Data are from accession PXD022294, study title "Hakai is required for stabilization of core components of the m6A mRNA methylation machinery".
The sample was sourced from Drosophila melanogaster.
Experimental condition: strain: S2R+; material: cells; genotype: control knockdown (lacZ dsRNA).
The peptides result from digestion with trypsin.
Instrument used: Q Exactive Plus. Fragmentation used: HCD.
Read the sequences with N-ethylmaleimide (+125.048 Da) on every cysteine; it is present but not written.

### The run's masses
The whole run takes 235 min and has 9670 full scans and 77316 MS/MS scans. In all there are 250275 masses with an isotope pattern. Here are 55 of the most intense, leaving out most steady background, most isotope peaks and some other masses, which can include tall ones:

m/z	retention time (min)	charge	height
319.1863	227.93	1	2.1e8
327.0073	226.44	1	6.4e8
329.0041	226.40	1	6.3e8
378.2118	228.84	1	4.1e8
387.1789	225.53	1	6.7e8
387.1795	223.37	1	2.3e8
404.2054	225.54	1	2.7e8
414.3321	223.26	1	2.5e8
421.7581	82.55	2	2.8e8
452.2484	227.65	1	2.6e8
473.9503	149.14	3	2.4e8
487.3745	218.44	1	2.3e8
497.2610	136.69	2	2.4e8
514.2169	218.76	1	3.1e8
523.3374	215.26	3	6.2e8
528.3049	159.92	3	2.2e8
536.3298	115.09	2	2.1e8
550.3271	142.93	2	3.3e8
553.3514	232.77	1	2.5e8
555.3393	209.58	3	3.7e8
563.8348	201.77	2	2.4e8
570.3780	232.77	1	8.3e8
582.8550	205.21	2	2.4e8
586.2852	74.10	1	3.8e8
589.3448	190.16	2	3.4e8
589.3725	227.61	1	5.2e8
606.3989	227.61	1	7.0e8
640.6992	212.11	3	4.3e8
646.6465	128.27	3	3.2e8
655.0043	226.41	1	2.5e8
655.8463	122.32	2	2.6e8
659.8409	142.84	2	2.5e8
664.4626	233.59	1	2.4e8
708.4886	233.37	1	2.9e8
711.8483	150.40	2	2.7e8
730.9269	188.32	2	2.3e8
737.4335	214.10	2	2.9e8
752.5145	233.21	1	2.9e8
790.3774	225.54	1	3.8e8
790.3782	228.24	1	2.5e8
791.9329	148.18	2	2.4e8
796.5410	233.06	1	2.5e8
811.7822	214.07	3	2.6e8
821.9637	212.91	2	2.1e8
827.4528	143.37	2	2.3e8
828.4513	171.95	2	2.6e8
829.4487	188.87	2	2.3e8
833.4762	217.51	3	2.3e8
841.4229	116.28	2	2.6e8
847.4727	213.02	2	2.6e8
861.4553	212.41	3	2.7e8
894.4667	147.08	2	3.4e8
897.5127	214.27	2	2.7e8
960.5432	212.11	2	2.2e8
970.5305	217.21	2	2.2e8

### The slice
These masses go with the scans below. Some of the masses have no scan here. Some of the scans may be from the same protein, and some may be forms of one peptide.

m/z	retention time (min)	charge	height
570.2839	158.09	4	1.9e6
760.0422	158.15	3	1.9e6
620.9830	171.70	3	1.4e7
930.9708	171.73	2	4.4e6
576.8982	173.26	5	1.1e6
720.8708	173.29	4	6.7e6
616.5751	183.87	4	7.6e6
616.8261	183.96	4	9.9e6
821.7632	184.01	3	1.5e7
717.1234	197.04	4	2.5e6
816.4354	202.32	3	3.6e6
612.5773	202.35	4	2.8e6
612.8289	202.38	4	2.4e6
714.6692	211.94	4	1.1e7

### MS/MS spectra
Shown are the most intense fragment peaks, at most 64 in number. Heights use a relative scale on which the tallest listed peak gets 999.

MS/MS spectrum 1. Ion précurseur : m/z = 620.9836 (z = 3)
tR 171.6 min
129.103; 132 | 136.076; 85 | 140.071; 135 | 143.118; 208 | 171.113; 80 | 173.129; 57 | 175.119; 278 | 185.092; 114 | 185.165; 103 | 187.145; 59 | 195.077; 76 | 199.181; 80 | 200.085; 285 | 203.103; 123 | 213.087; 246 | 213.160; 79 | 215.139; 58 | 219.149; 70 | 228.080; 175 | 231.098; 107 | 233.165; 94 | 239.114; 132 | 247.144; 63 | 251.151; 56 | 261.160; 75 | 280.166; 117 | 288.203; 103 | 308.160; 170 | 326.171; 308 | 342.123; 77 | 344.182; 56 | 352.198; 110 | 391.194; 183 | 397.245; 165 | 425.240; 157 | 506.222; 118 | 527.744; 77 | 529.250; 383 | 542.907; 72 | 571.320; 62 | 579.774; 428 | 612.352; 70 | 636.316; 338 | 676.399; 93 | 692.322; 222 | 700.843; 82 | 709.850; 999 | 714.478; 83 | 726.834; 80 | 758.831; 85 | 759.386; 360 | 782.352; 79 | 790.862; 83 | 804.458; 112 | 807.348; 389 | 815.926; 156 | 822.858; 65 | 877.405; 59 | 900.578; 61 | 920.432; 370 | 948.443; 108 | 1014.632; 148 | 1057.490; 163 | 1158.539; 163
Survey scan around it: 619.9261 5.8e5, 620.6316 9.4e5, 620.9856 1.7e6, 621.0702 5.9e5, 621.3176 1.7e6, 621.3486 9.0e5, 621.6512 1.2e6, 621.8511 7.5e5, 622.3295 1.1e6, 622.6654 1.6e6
Hits:
1. ETLVFLTHLDSVDTDR (0.99)
Source protein: Exportin-1 (emb, Q9TVM2)
Fragment ions:
- y1, 175.119
- y3, 391.194
- y4, 506.222
- y6, 692.322
- y7, 807.348
- y8, 920.432
- y9, 1057.490
- y9++, 529.250
- y10, 1158.539
- y10++, 579.774
- y11++, 636.316
- y12++, 709.850
- y13++, 759.386
- y14++, 815.926
- b2, 231.098
- b3, 344.182
- b7, 804.458
- y12-H2O++, 700.843
- b2-H2O, 213.087
- b3-H2O, 326.171
- b4-H2O, 425.240
- a2, 203.103
- internal LV-CO, 185.165
- internal TL-CO, 187.145
- internal LV, 213.160
- internal TL, 215.139
- internal VF-CO, 219.149
- internal FL-CO, 233.165
- internal TH, 239.114
- internal VF, 247.144
- internal HL, 251.151
- internal FL, 261.160
- internal LTH, 352.198

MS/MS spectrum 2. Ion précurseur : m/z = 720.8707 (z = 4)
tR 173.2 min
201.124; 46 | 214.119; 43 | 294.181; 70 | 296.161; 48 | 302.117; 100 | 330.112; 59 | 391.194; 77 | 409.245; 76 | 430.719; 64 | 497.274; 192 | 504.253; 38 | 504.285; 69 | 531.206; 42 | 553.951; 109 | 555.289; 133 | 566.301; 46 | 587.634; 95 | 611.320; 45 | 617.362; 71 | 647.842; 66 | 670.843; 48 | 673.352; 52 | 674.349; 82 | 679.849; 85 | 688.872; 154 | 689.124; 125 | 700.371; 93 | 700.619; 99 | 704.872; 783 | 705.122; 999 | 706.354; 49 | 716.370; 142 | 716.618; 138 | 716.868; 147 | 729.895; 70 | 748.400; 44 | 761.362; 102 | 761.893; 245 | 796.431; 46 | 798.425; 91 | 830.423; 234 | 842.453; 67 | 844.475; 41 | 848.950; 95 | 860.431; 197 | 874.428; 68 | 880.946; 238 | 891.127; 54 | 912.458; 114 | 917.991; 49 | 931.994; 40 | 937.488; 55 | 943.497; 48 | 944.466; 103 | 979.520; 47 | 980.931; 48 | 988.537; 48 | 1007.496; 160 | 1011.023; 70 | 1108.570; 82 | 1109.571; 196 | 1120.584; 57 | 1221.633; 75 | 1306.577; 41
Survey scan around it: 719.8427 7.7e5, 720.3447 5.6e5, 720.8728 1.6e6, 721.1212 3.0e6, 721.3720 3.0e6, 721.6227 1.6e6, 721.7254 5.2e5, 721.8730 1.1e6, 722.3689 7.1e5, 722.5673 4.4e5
Hits:
1. NM[Oxidation]RETLVFLTHLDSVDTDRIM[Oxidation]TLK (0.90)
Source protein: Exportin-1 (emb, Q9TVM2)
Fragment ions:
- y8++, 497.274
- y9, 1108.570
- y11++, 647.842
- y13++, 761.893
- y14++, 830.423
- y14+++, 553.951
- y15++, 880.946
- y15+++, 587.634
- y16++, 937.488
- y17++, 1011.023
- y17+++, 674.349
- b6, 761.362
- b7, 860.431
- b7++, 430.719
- b8, 1007.496
- b8++, 504.253
- b9, 1120.584
- b10, 1221.633
- b10++, 611.320
- b11++, 679.849
- b16++, 944.466
- b22+++, 874.428
- y13-CH4SO++, 729.895
- y14-CH4SO++, 798.425
- y15-CH4SO++, 848.950
- b7-CH4SO, 796.431
- b8-CH4SO, 943.497
- b11-H2O++, 670.843
- precursor-CH4SO++++, 704.872
- precursor-H2O++++, 716.370
- precursor-NH3++++, 716.618
- precursor-CH4SO++++ 13C, 705.122
- precursor-NH3++++ 13C, 716.868

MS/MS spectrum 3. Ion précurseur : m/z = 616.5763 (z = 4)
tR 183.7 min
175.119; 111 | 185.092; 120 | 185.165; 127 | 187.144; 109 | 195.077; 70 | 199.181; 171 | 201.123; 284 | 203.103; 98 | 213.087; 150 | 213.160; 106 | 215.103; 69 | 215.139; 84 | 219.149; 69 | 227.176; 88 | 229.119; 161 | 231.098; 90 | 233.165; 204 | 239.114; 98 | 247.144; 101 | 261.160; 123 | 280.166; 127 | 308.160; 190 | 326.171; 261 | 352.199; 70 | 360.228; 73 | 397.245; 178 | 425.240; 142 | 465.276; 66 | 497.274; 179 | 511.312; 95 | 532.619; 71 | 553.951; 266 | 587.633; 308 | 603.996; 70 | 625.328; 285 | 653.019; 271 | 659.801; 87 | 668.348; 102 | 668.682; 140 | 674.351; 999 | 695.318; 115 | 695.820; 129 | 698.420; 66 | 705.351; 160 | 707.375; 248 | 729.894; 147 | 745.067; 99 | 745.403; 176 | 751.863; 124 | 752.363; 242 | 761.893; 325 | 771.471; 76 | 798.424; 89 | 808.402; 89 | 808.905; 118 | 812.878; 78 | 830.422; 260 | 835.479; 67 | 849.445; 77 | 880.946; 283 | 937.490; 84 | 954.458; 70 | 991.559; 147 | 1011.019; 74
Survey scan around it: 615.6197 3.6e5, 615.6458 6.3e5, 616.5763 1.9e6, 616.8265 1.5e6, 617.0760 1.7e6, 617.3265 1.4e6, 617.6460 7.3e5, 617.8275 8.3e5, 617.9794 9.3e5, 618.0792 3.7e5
Against scan 2, the neutral mass is about 417.18 Da lighter. Shared peaks include scan 2's y13++, y14++, y14+++, y15++, y15+++, y16++, y17++ and y17+++.
Hits:
1. ETLVFLTHLDSVDTDRIM[Oxidation]TLK (0.90)
Source protein: Exportin-1 (emb, Q9TVM2)
Fragment ions:
- y8++, 497.274
- y12++, 705.351
- y13++, 761.893
- y14++, 830.422
- y14+++, 553.951
- y15++, 880.946
- y15+++, 587.633
- y16++, 937.490
- y16+++, 625.328
- y17++, 1011.019
- y17+++, 674.351
- y18+++, 707.375
- y19+++, 745.067
- b2, 231.098
- y8-CH4SO++, 465.276
- y13-CH4SO++, 729.894
- y14-CH4SO++, 798.424
- b2-H2O, 213.087
- b3-H2O, 326.171
- b4-H2O, 425.240
- a2, 203.103
- internal LV-CO, 185.165
- internal TL-CO, 187.144
- internal LD-CO, 201.123
- internal LV, 213.160
- internal VD, 215.103
- internal TL, 215.139
- internal VF-CO, 219.149
- internal LD, 229.119
- internal FL-CO, 233.165
- internal TH, 239.114
- internal VF, 247.144
- internal FL, 261.160
- internal LTH, 352.199
- internal LVF, 360.228
- y19+++ 13C, 745.403

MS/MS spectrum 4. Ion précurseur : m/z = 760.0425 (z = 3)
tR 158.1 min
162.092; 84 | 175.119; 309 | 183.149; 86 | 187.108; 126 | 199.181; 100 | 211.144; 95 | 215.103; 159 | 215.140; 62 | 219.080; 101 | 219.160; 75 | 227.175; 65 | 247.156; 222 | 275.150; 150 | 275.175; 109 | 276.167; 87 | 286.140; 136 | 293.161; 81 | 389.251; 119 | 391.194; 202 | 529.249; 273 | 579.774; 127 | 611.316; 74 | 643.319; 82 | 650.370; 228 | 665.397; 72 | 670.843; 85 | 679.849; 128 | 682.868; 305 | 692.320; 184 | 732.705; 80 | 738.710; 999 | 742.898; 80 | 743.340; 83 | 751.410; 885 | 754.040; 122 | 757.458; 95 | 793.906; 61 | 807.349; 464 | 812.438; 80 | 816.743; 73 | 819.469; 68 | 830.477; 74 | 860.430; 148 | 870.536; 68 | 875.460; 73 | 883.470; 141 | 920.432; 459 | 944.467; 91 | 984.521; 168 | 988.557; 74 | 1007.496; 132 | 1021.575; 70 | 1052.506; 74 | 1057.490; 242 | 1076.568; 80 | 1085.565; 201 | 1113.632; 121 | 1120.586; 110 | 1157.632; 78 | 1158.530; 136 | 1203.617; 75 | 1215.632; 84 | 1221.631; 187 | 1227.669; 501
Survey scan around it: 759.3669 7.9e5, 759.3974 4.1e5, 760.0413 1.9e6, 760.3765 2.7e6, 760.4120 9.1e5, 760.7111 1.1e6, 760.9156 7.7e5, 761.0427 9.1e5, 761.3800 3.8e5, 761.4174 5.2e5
Compared with scan 2, the neutral mass is about 602.35 Da lighter. Recurring here: that scan's b7, b8, b9, b10, b10++, b11++ and b16++. Shifted by that mass, divided by the ion's charge: scan 2's y14++ to 529.249 (y9++ here), y15++ to 579.774 (y10++ here).
Hits:
1. NM[Oxidation]RETLVFLTHLDSVDTDR (0.99)
Source protein: Exportin-1 (emb, Q9TVM2)
Fragment ions:
- y1, 175.119
- y3, 391.194
- y6, 692.320
- y7, 807.349
- y8, 920.432
- y9, 1057.490
- y9++, 529.249
- y10, 1158.530
- y10++, 579.774
- b7, 860.430
- b8, 1007.496
- b9, 1120.586
- b10, 1221.631
- b10++, 611.316
- b11++, 679.849
- b13++, 793.906
- b16++, 944.467
- b18++, 1052.506
- b10-CH4SO, 1157.632
- b10-H2O, 1203.617
- b11-H2O++, 670.843
- precursor-CH4SO+++, 738.710
- precursor-H2O+++, 754.040

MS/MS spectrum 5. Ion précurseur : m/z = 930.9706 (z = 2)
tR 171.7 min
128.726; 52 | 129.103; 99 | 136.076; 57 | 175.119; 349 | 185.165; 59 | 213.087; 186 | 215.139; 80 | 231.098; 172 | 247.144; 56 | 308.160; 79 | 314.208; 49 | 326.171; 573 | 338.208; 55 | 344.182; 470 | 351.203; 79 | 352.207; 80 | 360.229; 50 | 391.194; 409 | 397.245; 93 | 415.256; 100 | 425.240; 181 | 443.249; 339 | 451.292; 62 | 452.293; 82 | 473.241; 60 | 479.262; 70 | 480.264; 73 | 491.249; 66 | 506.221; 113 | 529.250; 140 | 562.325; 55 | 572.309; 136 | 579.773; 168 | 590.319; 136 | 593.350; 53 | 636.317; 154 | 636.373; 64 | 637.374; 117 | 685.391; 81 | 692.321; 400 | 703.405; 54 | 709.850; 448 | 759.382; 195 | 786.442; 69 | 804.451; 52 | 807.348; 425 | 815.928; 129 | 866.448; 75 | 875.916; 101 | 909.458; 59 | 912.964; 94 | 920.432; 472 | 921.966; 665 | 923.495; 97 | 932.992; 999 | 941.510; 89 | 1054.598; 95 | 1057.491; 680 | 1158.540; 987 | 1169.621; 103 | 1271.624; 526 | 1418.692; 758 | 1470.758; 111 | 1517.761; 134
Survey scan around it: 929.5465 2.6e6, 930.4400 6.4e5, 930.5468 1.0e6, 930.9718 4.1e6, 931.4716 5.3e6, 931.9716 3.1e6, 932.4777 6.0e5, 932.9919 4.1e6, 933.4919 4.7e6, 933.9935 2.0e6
The same neutral mass as scan 1, at another charge and at about the same time. Recurring here: scan 1's y9, y9++, y10, y10++, y11++, y12++, y13++ and y14++.
Hits:
1. ETLVFLTHLDSVDTDR (0.99)
Source protein: Exportin-1 (emb, Q9TVM2)
Fragment ions:
- y1, 175.119
- y3, 391.194
- y4, 506.221
- y6, 692.321
- y7, 807.348
- y8, 920.432
- y9, 1057.491
- y9++, 529.250
- y10, 1158.540
- y10++, 579.773
- y11, 1271.624
- y11++, 636.317
- y12, 1418.692
- y12++, 709.850
- y13, 1517.761
- y13++, 759.382
- y14++, 815.928
- y15++, 866.448
- b2, 231.098
- b3, 344.182
- b4, 443.249
- b5, 590.319
- b6, 703.405
- b7, 804.451
- b8, 941.510
- b9, 1054.598
- b10, 1169.621
- b13, 1470.758
- b2-H2O, 213.087
- b3-H2O, 326.171
- b4-H2O, 425.240
- b5-H2O, 572.309
- b6-H2O, 685.391
- b7-H2O, 786.442
- b8-H2O, 923.495
- a4, 415.256
- a5, 562.325
- precursor-H2O++, 921.966
- internal TL, 215.139
- internal VF, 247.144
- internal TLV, 314.208
- internal LVF, 360.229

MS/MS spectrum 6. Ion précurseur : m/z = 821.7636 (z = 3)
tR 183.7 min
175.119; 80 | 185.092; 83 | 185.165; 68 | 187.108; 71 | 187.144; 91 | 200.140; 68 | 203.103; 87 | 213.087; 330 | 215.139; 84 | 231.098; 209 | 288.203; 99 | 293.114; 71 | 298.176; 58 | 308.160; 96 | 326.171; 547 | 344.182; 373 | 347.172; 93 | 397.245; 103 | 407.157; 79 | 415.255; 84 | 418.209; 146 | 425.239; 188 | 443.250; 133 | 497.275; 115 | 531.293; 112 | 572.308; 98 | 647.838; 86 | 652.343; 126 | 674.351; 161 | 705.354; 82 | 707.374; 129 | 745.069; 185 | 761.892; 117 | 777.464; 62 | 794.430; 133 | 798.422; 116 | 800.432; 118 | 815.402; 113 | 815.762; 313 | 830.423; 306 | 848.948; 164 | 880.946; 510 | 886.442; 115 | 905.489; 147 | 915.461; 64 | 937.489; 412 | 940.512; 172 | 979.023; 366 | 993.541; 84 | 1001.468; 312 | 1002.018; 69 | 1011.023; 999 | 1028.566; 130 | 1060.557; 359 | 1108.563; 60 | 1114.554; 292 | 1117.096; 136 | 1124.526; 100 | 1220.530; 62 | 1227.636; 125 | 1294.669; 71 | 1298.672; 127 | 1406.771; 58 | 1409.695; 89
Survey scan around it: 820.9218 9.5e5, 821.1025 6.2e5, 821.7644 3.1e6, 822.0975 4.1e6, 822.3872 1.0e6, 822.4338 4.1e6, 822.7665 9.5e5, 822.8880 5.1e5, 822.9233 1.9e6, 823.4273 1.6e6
Same neutral mass as scan 3, in a different charge state and at about the same time. The peaks in common include scan 3's y12++, y13++, y14++, y15++, y16++, y17++, y18+++ and y19+++.
Hits:
1. ETLVFLTHLDSVDTDRIM[Oxidation]TLK (0.99)
Source protein: Exportin-1 (emb, Q9TVM2)
Fragment ions:
- y6, 777.464
- y8, 993.541
- y8++, 497.275
- y9, 1108.563
- y11, 1294.669
- y11++, 647.838
- y12, 1409.695
- y12++, 705.354
- y13++, 761.892
- y14++, 830.423
- y15++, 880.946
- y16++, 937.489
- y17++, 1011.023
- y18++, 1060.557
- y18+++, 707.374
- y19++, 1117.096
- y19+++, 745.069
- b2, 231.098
- b3, 344.182
- b4, 443.250
- y14-CH4SO++, 798.422
- y15-CH4SO++, 848.948
- y16-CH4SO++, 905.489
- y17-CH4SO++, 979.023
- y17-H2O++, 1002.018
- b2-H2O, 213.087
- b3-H2O, 326.171
- b4-H2O, 425.239
- b5-H2O, 572.308
- a2, 203.103
- a4, 415.255
- precursor-CH4SO+++, 800.432
- precursor-H2O+++, 815.762
- internal SV, 187.108
- internal TL-CO, 187.144
- internal TL, 215.139

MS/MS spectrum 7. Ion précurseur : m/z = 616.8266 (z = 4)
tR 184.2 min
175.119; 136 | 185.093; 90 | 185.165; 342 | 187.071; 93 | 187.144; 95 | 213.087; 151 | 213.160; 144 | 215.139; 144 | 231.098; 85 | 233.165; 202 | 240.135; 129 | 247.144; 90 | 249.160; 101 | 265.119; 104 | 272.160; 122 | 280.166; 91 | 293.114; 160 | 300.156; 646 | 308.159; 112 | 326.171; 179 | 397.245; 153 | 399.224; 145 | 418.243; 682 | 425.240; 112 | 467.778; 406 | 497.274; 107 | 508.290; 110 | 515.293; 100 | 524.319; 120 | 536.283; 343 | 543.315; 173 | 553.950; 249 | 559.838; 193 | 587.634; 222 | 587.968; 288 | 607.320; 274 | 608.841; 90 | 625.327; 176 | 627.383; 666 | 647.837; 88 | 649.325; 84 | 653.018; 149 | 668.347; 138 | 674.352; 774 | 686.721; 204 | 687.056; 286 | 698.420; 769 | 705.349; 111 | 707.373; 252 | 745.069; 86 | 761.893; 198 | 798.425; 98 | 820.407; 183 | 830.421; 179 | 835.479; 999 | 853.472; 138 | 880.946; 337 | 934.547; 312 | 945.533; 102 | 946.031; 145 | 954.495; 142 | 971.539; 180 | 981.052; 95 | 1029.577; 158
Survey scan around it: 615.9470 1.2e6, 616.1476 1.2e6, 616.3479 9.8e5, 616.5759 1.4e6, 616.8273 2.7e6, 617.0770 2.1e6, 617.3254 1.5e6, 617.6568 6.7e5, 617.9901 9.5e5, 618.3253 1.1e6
Hits:
1. ETLVFLTHLDSVDTDRIM[Oxidation]TLK picked at isotope +1 (0.99)
Source protein: Exportin-1 (emb, Q9TVM2)
Fragment ions:
- y8++, 497.274
- y11++, 647.837
- y12++, 705.349
- y13++, 761.893
- y14++, 830.421
- y14+++, 553.950
- y15++, 880.946
- y15+++, 587.634
- y16+++, 625.327
- y17+++, 674.352
- y18+++, 707.373
- y19+++, 745.069
- b2, 231.098
- y14-CH4SO++, 798.425
- b2-H2O, 213.087
- b3-H2O, 326.171
- b4-H2O, 425.240
- y15+++ 13C, 587.968

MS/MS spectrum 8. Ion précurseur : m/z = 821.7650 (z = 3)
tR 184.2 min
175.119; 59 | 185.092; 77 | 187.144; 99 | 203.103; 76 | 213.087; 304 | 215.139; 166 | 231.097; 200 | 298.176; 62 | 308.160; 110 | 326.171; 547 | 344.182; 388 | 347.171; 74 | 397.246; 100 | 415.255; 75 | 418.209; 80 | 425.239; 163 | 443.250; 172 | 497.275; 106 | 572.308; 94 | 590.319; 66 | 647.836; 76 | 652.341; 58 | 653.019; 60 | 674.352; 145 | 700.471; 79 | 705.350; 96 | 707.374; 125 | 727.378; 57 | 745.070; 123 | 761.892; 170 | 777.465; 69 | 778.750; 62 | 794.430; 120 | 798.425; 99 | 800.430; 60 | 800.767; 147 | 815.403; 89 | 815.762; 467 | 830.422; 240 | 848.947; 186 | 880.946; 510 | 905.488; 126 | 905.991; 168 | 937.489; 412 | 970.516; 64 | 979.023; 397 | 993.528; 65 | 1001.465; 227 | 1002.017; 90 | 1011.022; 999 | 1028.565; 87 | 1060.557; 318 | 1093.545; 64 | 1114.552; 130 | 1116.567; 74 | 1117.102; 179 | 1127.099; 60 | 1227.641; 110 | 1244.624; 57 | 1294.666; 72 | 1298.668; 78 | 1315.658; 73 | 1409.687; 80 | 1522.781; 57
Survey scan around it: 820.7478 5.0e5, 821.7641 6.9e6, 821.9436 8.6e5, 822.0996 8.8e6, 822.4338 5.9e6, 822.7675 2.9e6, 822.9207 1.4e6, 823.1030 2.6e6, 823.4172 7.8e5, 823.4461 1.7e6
The same neutral mass as scan 3, in a different charge state and at about the same time. Shared peaks include scan 3's y12++, y13++, y14++, y15++, y16++, y17++, y18+++ and y19+++.
Hits:
1. ETLVFLTHLDSVDTDRIM[Oxidation]TLK (0.99)
Source protein: Exportin-1 (emb, Q9TVM2)
Fragment ions:
- y6, 777.465
- y8++, 497.275
- y11, 1294.666
- y11++, 647.836
- y12, 1409.687
- y12++, 705.350
- y13, 1522.781
- y13++, 761.892
- y14++, 830.422
- y15++, 880.946
- y16++, 937.489
- y17++, 1011.022
- y18++, 1060.557
- y18+++, 707.374
- y19++, 1117.102
- y19+++, 745.070
- y20+++, 778.750
- b2, 231.097
- b3, 344.182
- b4, 443.250
- b5, 590.319
- y14-CH4SO++, 798.425
- y15-CH4SO++, 848.947
- y16-CH4SO++, 905.488
- y17-CH4SO++, 979.023
- y17-H2O++, 1002.017
- b2-H2O, 213.087
- b3-H2O, 326.171
- b4-H2O, 425.239
- b5-H2O, 572.308
- b19-H2O++, 1093.545
- a2, 203.103
- a4, 415.255
- precursor-CH4SO+++, 800.430
- precursor-H2O+++, 815.762
- internal TL-CO, 187.144
- internal TL, 215.139
- precursor-CH4SO+++ 13C, 800.767
- y16-CH4SO++ 13C, 905.991

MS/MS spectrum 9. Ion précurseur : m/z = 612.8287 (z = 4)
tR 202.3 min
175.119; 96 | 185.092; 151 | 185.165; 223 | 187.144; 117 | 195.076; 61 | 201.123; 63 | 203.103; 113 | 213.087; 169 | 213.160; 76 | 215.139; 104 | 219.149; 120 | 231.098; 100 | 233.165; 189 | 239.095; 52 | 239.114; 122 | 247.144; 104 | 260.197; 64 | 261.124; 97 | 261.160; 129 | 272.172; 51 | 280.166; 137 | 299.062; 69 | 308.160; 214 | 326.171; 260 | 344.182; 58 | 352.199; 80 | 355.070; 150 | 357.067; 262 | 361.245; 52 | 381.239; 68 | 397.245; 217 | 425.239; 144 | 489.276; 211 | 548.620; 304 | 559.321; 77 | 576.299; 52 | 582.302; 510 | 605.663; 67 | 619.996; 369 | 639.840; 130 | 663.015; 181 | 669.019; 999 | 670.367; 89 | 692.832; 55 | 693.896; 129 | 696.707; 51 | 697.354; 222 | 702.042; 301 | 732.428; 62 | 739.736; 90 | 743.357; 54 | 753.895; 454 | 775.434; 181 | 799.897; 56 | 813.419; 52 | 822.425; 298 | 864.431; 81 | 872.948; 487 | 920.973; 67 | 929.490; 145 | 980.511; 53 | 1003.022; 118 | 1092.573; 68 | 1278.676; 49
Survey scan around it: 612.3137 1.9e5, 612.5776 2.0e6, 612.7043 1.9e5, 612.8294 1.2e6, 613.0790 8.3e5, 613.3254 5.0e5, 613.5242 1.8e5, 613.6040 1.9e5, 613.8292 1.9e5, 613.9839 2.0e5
Hits:
1. ETLVFLTHLDSVDTDRIMTLK picked at isotope +1 (0.99)
Source protein: Exportin-1 (emb, Q9TVM2)
Fragment ions:
- y2, 260.197
- y3, 361.245
- y6++, 381.239
- y8++, 489.276
- y9, 1092.573
- y11, 1278.676
- y11++, 639.840
- y12++, 697.354
- y13++, 753.895
- y14++, 822.425
- y14+++, 548.620
- y15++, 872.948
- y15+++, 582.302
- y16++, 929.490
- y16+++, 619.996
- y17++, 1003.022
- y17+++, 669.019
- y18+++, 702.042
- y19+++, 739.736
- b2, 231.098
- b3, 344.182
- y14-H2O++, 813.419
- y15-NH3++, 864.431
- y16-NH3++, 920.973
- b2-H2O, 213.087
- b3-H2O, 326.171
- b4-H2O, 425.239
- a2, 203.103
- internal LV-CO, 185.165
- internal TL-CO, 187.144
- internal LV, 213.160
- internal TL, 215.139
- internal VF-CO, 219.149
- internal FL-CO, 233.165
- internal TH, 239.114
- internal VF, 247.144
- internal FL, 261.160
- internal LTH, 352.199

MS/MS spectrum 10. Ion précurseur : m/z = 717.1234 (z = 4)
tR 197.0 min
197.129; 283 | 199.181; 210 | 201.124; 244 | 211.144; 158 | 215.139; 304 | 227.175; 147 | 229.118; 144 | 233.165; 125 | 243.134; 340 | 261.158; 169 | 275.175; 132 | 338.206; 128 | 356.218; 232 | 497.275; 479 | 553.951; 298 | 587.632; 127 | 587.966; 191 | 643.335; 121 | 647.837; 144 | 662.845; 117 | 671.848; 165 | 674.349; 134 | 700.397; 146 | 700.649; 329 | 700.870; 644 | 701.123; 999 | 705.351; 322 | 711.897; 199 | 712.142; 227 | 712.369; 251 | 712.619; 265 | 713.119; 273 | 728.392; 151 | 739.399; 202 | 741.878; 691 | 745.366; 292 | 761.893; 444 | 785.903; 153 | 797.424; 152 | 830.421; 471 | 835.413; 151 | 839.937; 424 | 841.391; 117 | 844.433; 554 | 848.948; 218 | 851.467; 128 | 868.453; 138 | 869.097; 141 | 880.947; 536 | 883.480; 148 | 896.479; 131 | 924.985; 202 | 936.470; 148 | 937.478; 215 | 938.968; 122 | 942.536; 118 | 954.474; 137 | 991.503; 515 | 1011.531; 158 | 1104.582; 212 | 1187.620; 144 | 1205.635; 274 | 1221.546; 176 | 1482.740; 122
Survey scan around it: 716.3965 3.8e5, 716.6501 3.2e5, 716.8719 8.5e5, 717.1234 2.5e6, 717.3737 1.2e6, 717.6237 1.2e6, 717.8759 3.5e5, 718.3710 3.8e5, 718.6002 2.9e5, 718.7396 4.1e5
Hits:
1. NMRETLVFLTHLDSVDTDRIM[Oxidation]TLK picked at isotope +1 (0.90)
Source protein: Exportin-1 (emb, Q9TVM2)
Fragment ions:
- y8++, 497.275
- y11++, 647.837
- y12++, 705.351
- y13++, 761.893
- y14++, 830.421
- y14+++, 553.951
- y15++, 880.947
- y15+++, 587.632
- y17+++, 674.349
- b6, 745.366
- b7, 844.433
- b8, 991.503
- b9, 1104.582
- b10, 1205.635
- b11++, 671.848
- b12++, 728.392
- b13++, 785.903
- b16++, 936.470
- b21+++, 835.413
- b22+++, 869.097
- y15-CH4SO++, 848.948
- b10-H2O, 1187.620
- b11-H2O++, 662.845
- precursor-CH4SO++++, 700.870
- precursor-H2O++++, 712.369
- precursor-NH3++++, 712.619
- internal TL-H2O, 197.129
- internal LD-CO, 201.124
- internal TL, 215.139
- internal LD, 229.118
- internal FL-CO, 233.165
- internal FL, 261.158
- y15+++ 13C, 587.966
- precursor-CH4SO++++ 13C, 701.123

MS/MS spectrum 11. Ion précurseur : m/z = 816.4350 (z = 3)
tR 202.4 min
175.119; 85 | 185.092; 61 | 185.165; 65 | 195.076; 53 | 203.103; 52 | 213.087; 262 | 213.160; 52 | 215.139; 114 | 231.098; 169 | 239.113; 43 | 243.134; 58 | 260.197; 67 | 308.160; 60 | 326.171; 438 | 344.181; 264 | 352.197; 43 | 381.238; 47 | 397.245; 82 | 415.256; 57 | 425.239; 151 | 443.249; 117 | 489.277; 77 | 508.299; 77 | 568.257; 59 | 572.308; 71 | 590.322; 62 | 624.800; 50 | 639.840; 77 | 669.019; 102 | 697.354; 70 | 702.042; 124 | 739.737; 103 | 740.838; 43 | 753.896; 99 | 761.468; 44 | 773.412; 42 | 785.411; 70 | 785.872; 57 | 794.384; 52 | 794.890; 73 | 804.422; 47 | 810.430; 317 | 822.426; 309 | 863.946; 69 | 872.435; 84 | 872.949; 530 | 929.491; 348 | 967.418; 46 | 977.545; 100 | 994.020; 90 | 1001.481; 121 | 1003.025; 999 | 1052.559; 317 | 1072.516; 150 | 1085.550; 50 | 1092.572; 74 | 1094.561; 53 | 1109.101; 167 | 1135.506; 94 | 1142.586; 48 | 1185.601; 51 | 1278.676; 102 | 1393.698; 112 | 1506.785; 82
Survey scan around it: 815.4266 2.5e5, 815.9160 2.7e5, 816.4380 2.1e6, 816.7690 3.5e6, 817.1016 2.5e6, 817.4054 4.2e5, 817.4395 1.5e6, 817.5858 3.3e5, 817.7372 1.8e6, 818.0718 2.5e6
Compared with scan 6, the neutral mass is about 15.99 Da lighter. The peaks in common include that scan's b2, b3 and b4. Shifted by that mass, divided by the ion's charge: that scan's y6 to 761.468, y8 to 977.545, y8++ to 489.277, y9 to 1092.572, y11 to 1278.676.
Hits:
1. ETLVFLTHLDSVDTDRIMTLK (0.99)
Source protein: Exportin-1 (emb, Q9TVM2)
Fragment ions:
- y2, 260.197
- y6, 761.468
- y6++, 381.238
- y8, 977.545
- y8++, 489.277
- y9, 1092.572
- y11, 1278.676
- y11++, 639.840
- y12, 1393.698
- y12++, 697.354
- y13, 1506.785
- y13++, 753.896
- y14++, 822.426
- y15++, 872.949
- y16++, 929.491
- y17++, 1003.025
- y18++, 1052.559
- y18+++, 702.042
- y19++, 1109.101
- y19+++, 739.737
- b2, 231.098
- b3, 344.181
- b4, 443.249
- b5, 590.322
- b19++, 1094.561
- y15-H2O++, 863.946
- y17-H2O++, 994.020
- b2-H2O, 213.087
- b3-H2O, 326.171
- b4-H2O, 425.239
- b5-H2O, 572.308
- b19-H2O++, 1085.550
- b20-NH3++, 1142.586
- a2, 203.103
- a4, 415.256
- precursor-H2O+++, 810.430
- internal LV-CO, 185.165
- internal LV, 213.160
- internal TL, 215.139
- internal TH, 239.113
- internal LTH, 352.197

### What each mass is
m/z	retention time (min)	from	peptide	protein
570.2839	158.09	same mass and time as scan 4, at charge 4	NM[Oxidation]RETLVFLTHLDSVDTDR	emb
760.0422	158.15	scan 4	NM[Oxidation]RETLVFLTHLDSVDTDR	emb
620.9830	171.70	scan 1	ETLVFLTHLDSVDTDR	emb
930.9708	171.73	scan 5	ETLVFLTHLDSVDTDR	emb
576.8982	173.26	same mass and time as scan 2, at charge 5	NM[Oxidation]RETLVFLTHLDSVDTDRIM[Oxidation]TLK	emb
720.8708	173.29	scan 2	NM[Oxidation]RETLVFLTHLDSVDTDRIM[Oxidation]TLK	emb
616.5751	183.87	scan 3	ETLVFLTHLDSVDTDRIM[Oxidation]TLK	emb
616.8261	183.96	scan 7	ETLVFLTHLDSVDTDRIM[Oxidation]TLK picked at isotope +1	emb
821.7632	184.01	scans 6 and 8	ETLVFLTHLDSVDTDRIM[Oxidation]TLK	emb
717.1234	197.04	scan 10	NMRETLVFLTHLDSVDTDRIM[Oxidation]TLK picked at isotope +1	emb
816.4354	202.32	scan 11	ETLVFLTHLDSVDTDRIMTLK	emb
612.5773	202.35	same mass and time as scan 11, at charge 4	ETLVFLTHLDSVDTDRIMTLK	emb
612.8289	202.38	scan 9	ETLVFLTHLDSVDTDRIMTLK picked at isotope +1	emb
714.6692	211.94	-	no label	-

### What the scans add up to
- Scans 1, 2, 3, 4, 5, 6, 7, 8, 9, 10 and 11: 4 peptides of Exportin-1 (emb, Q9TVM2). These scans cover residues 448-471 of its 1063 residues.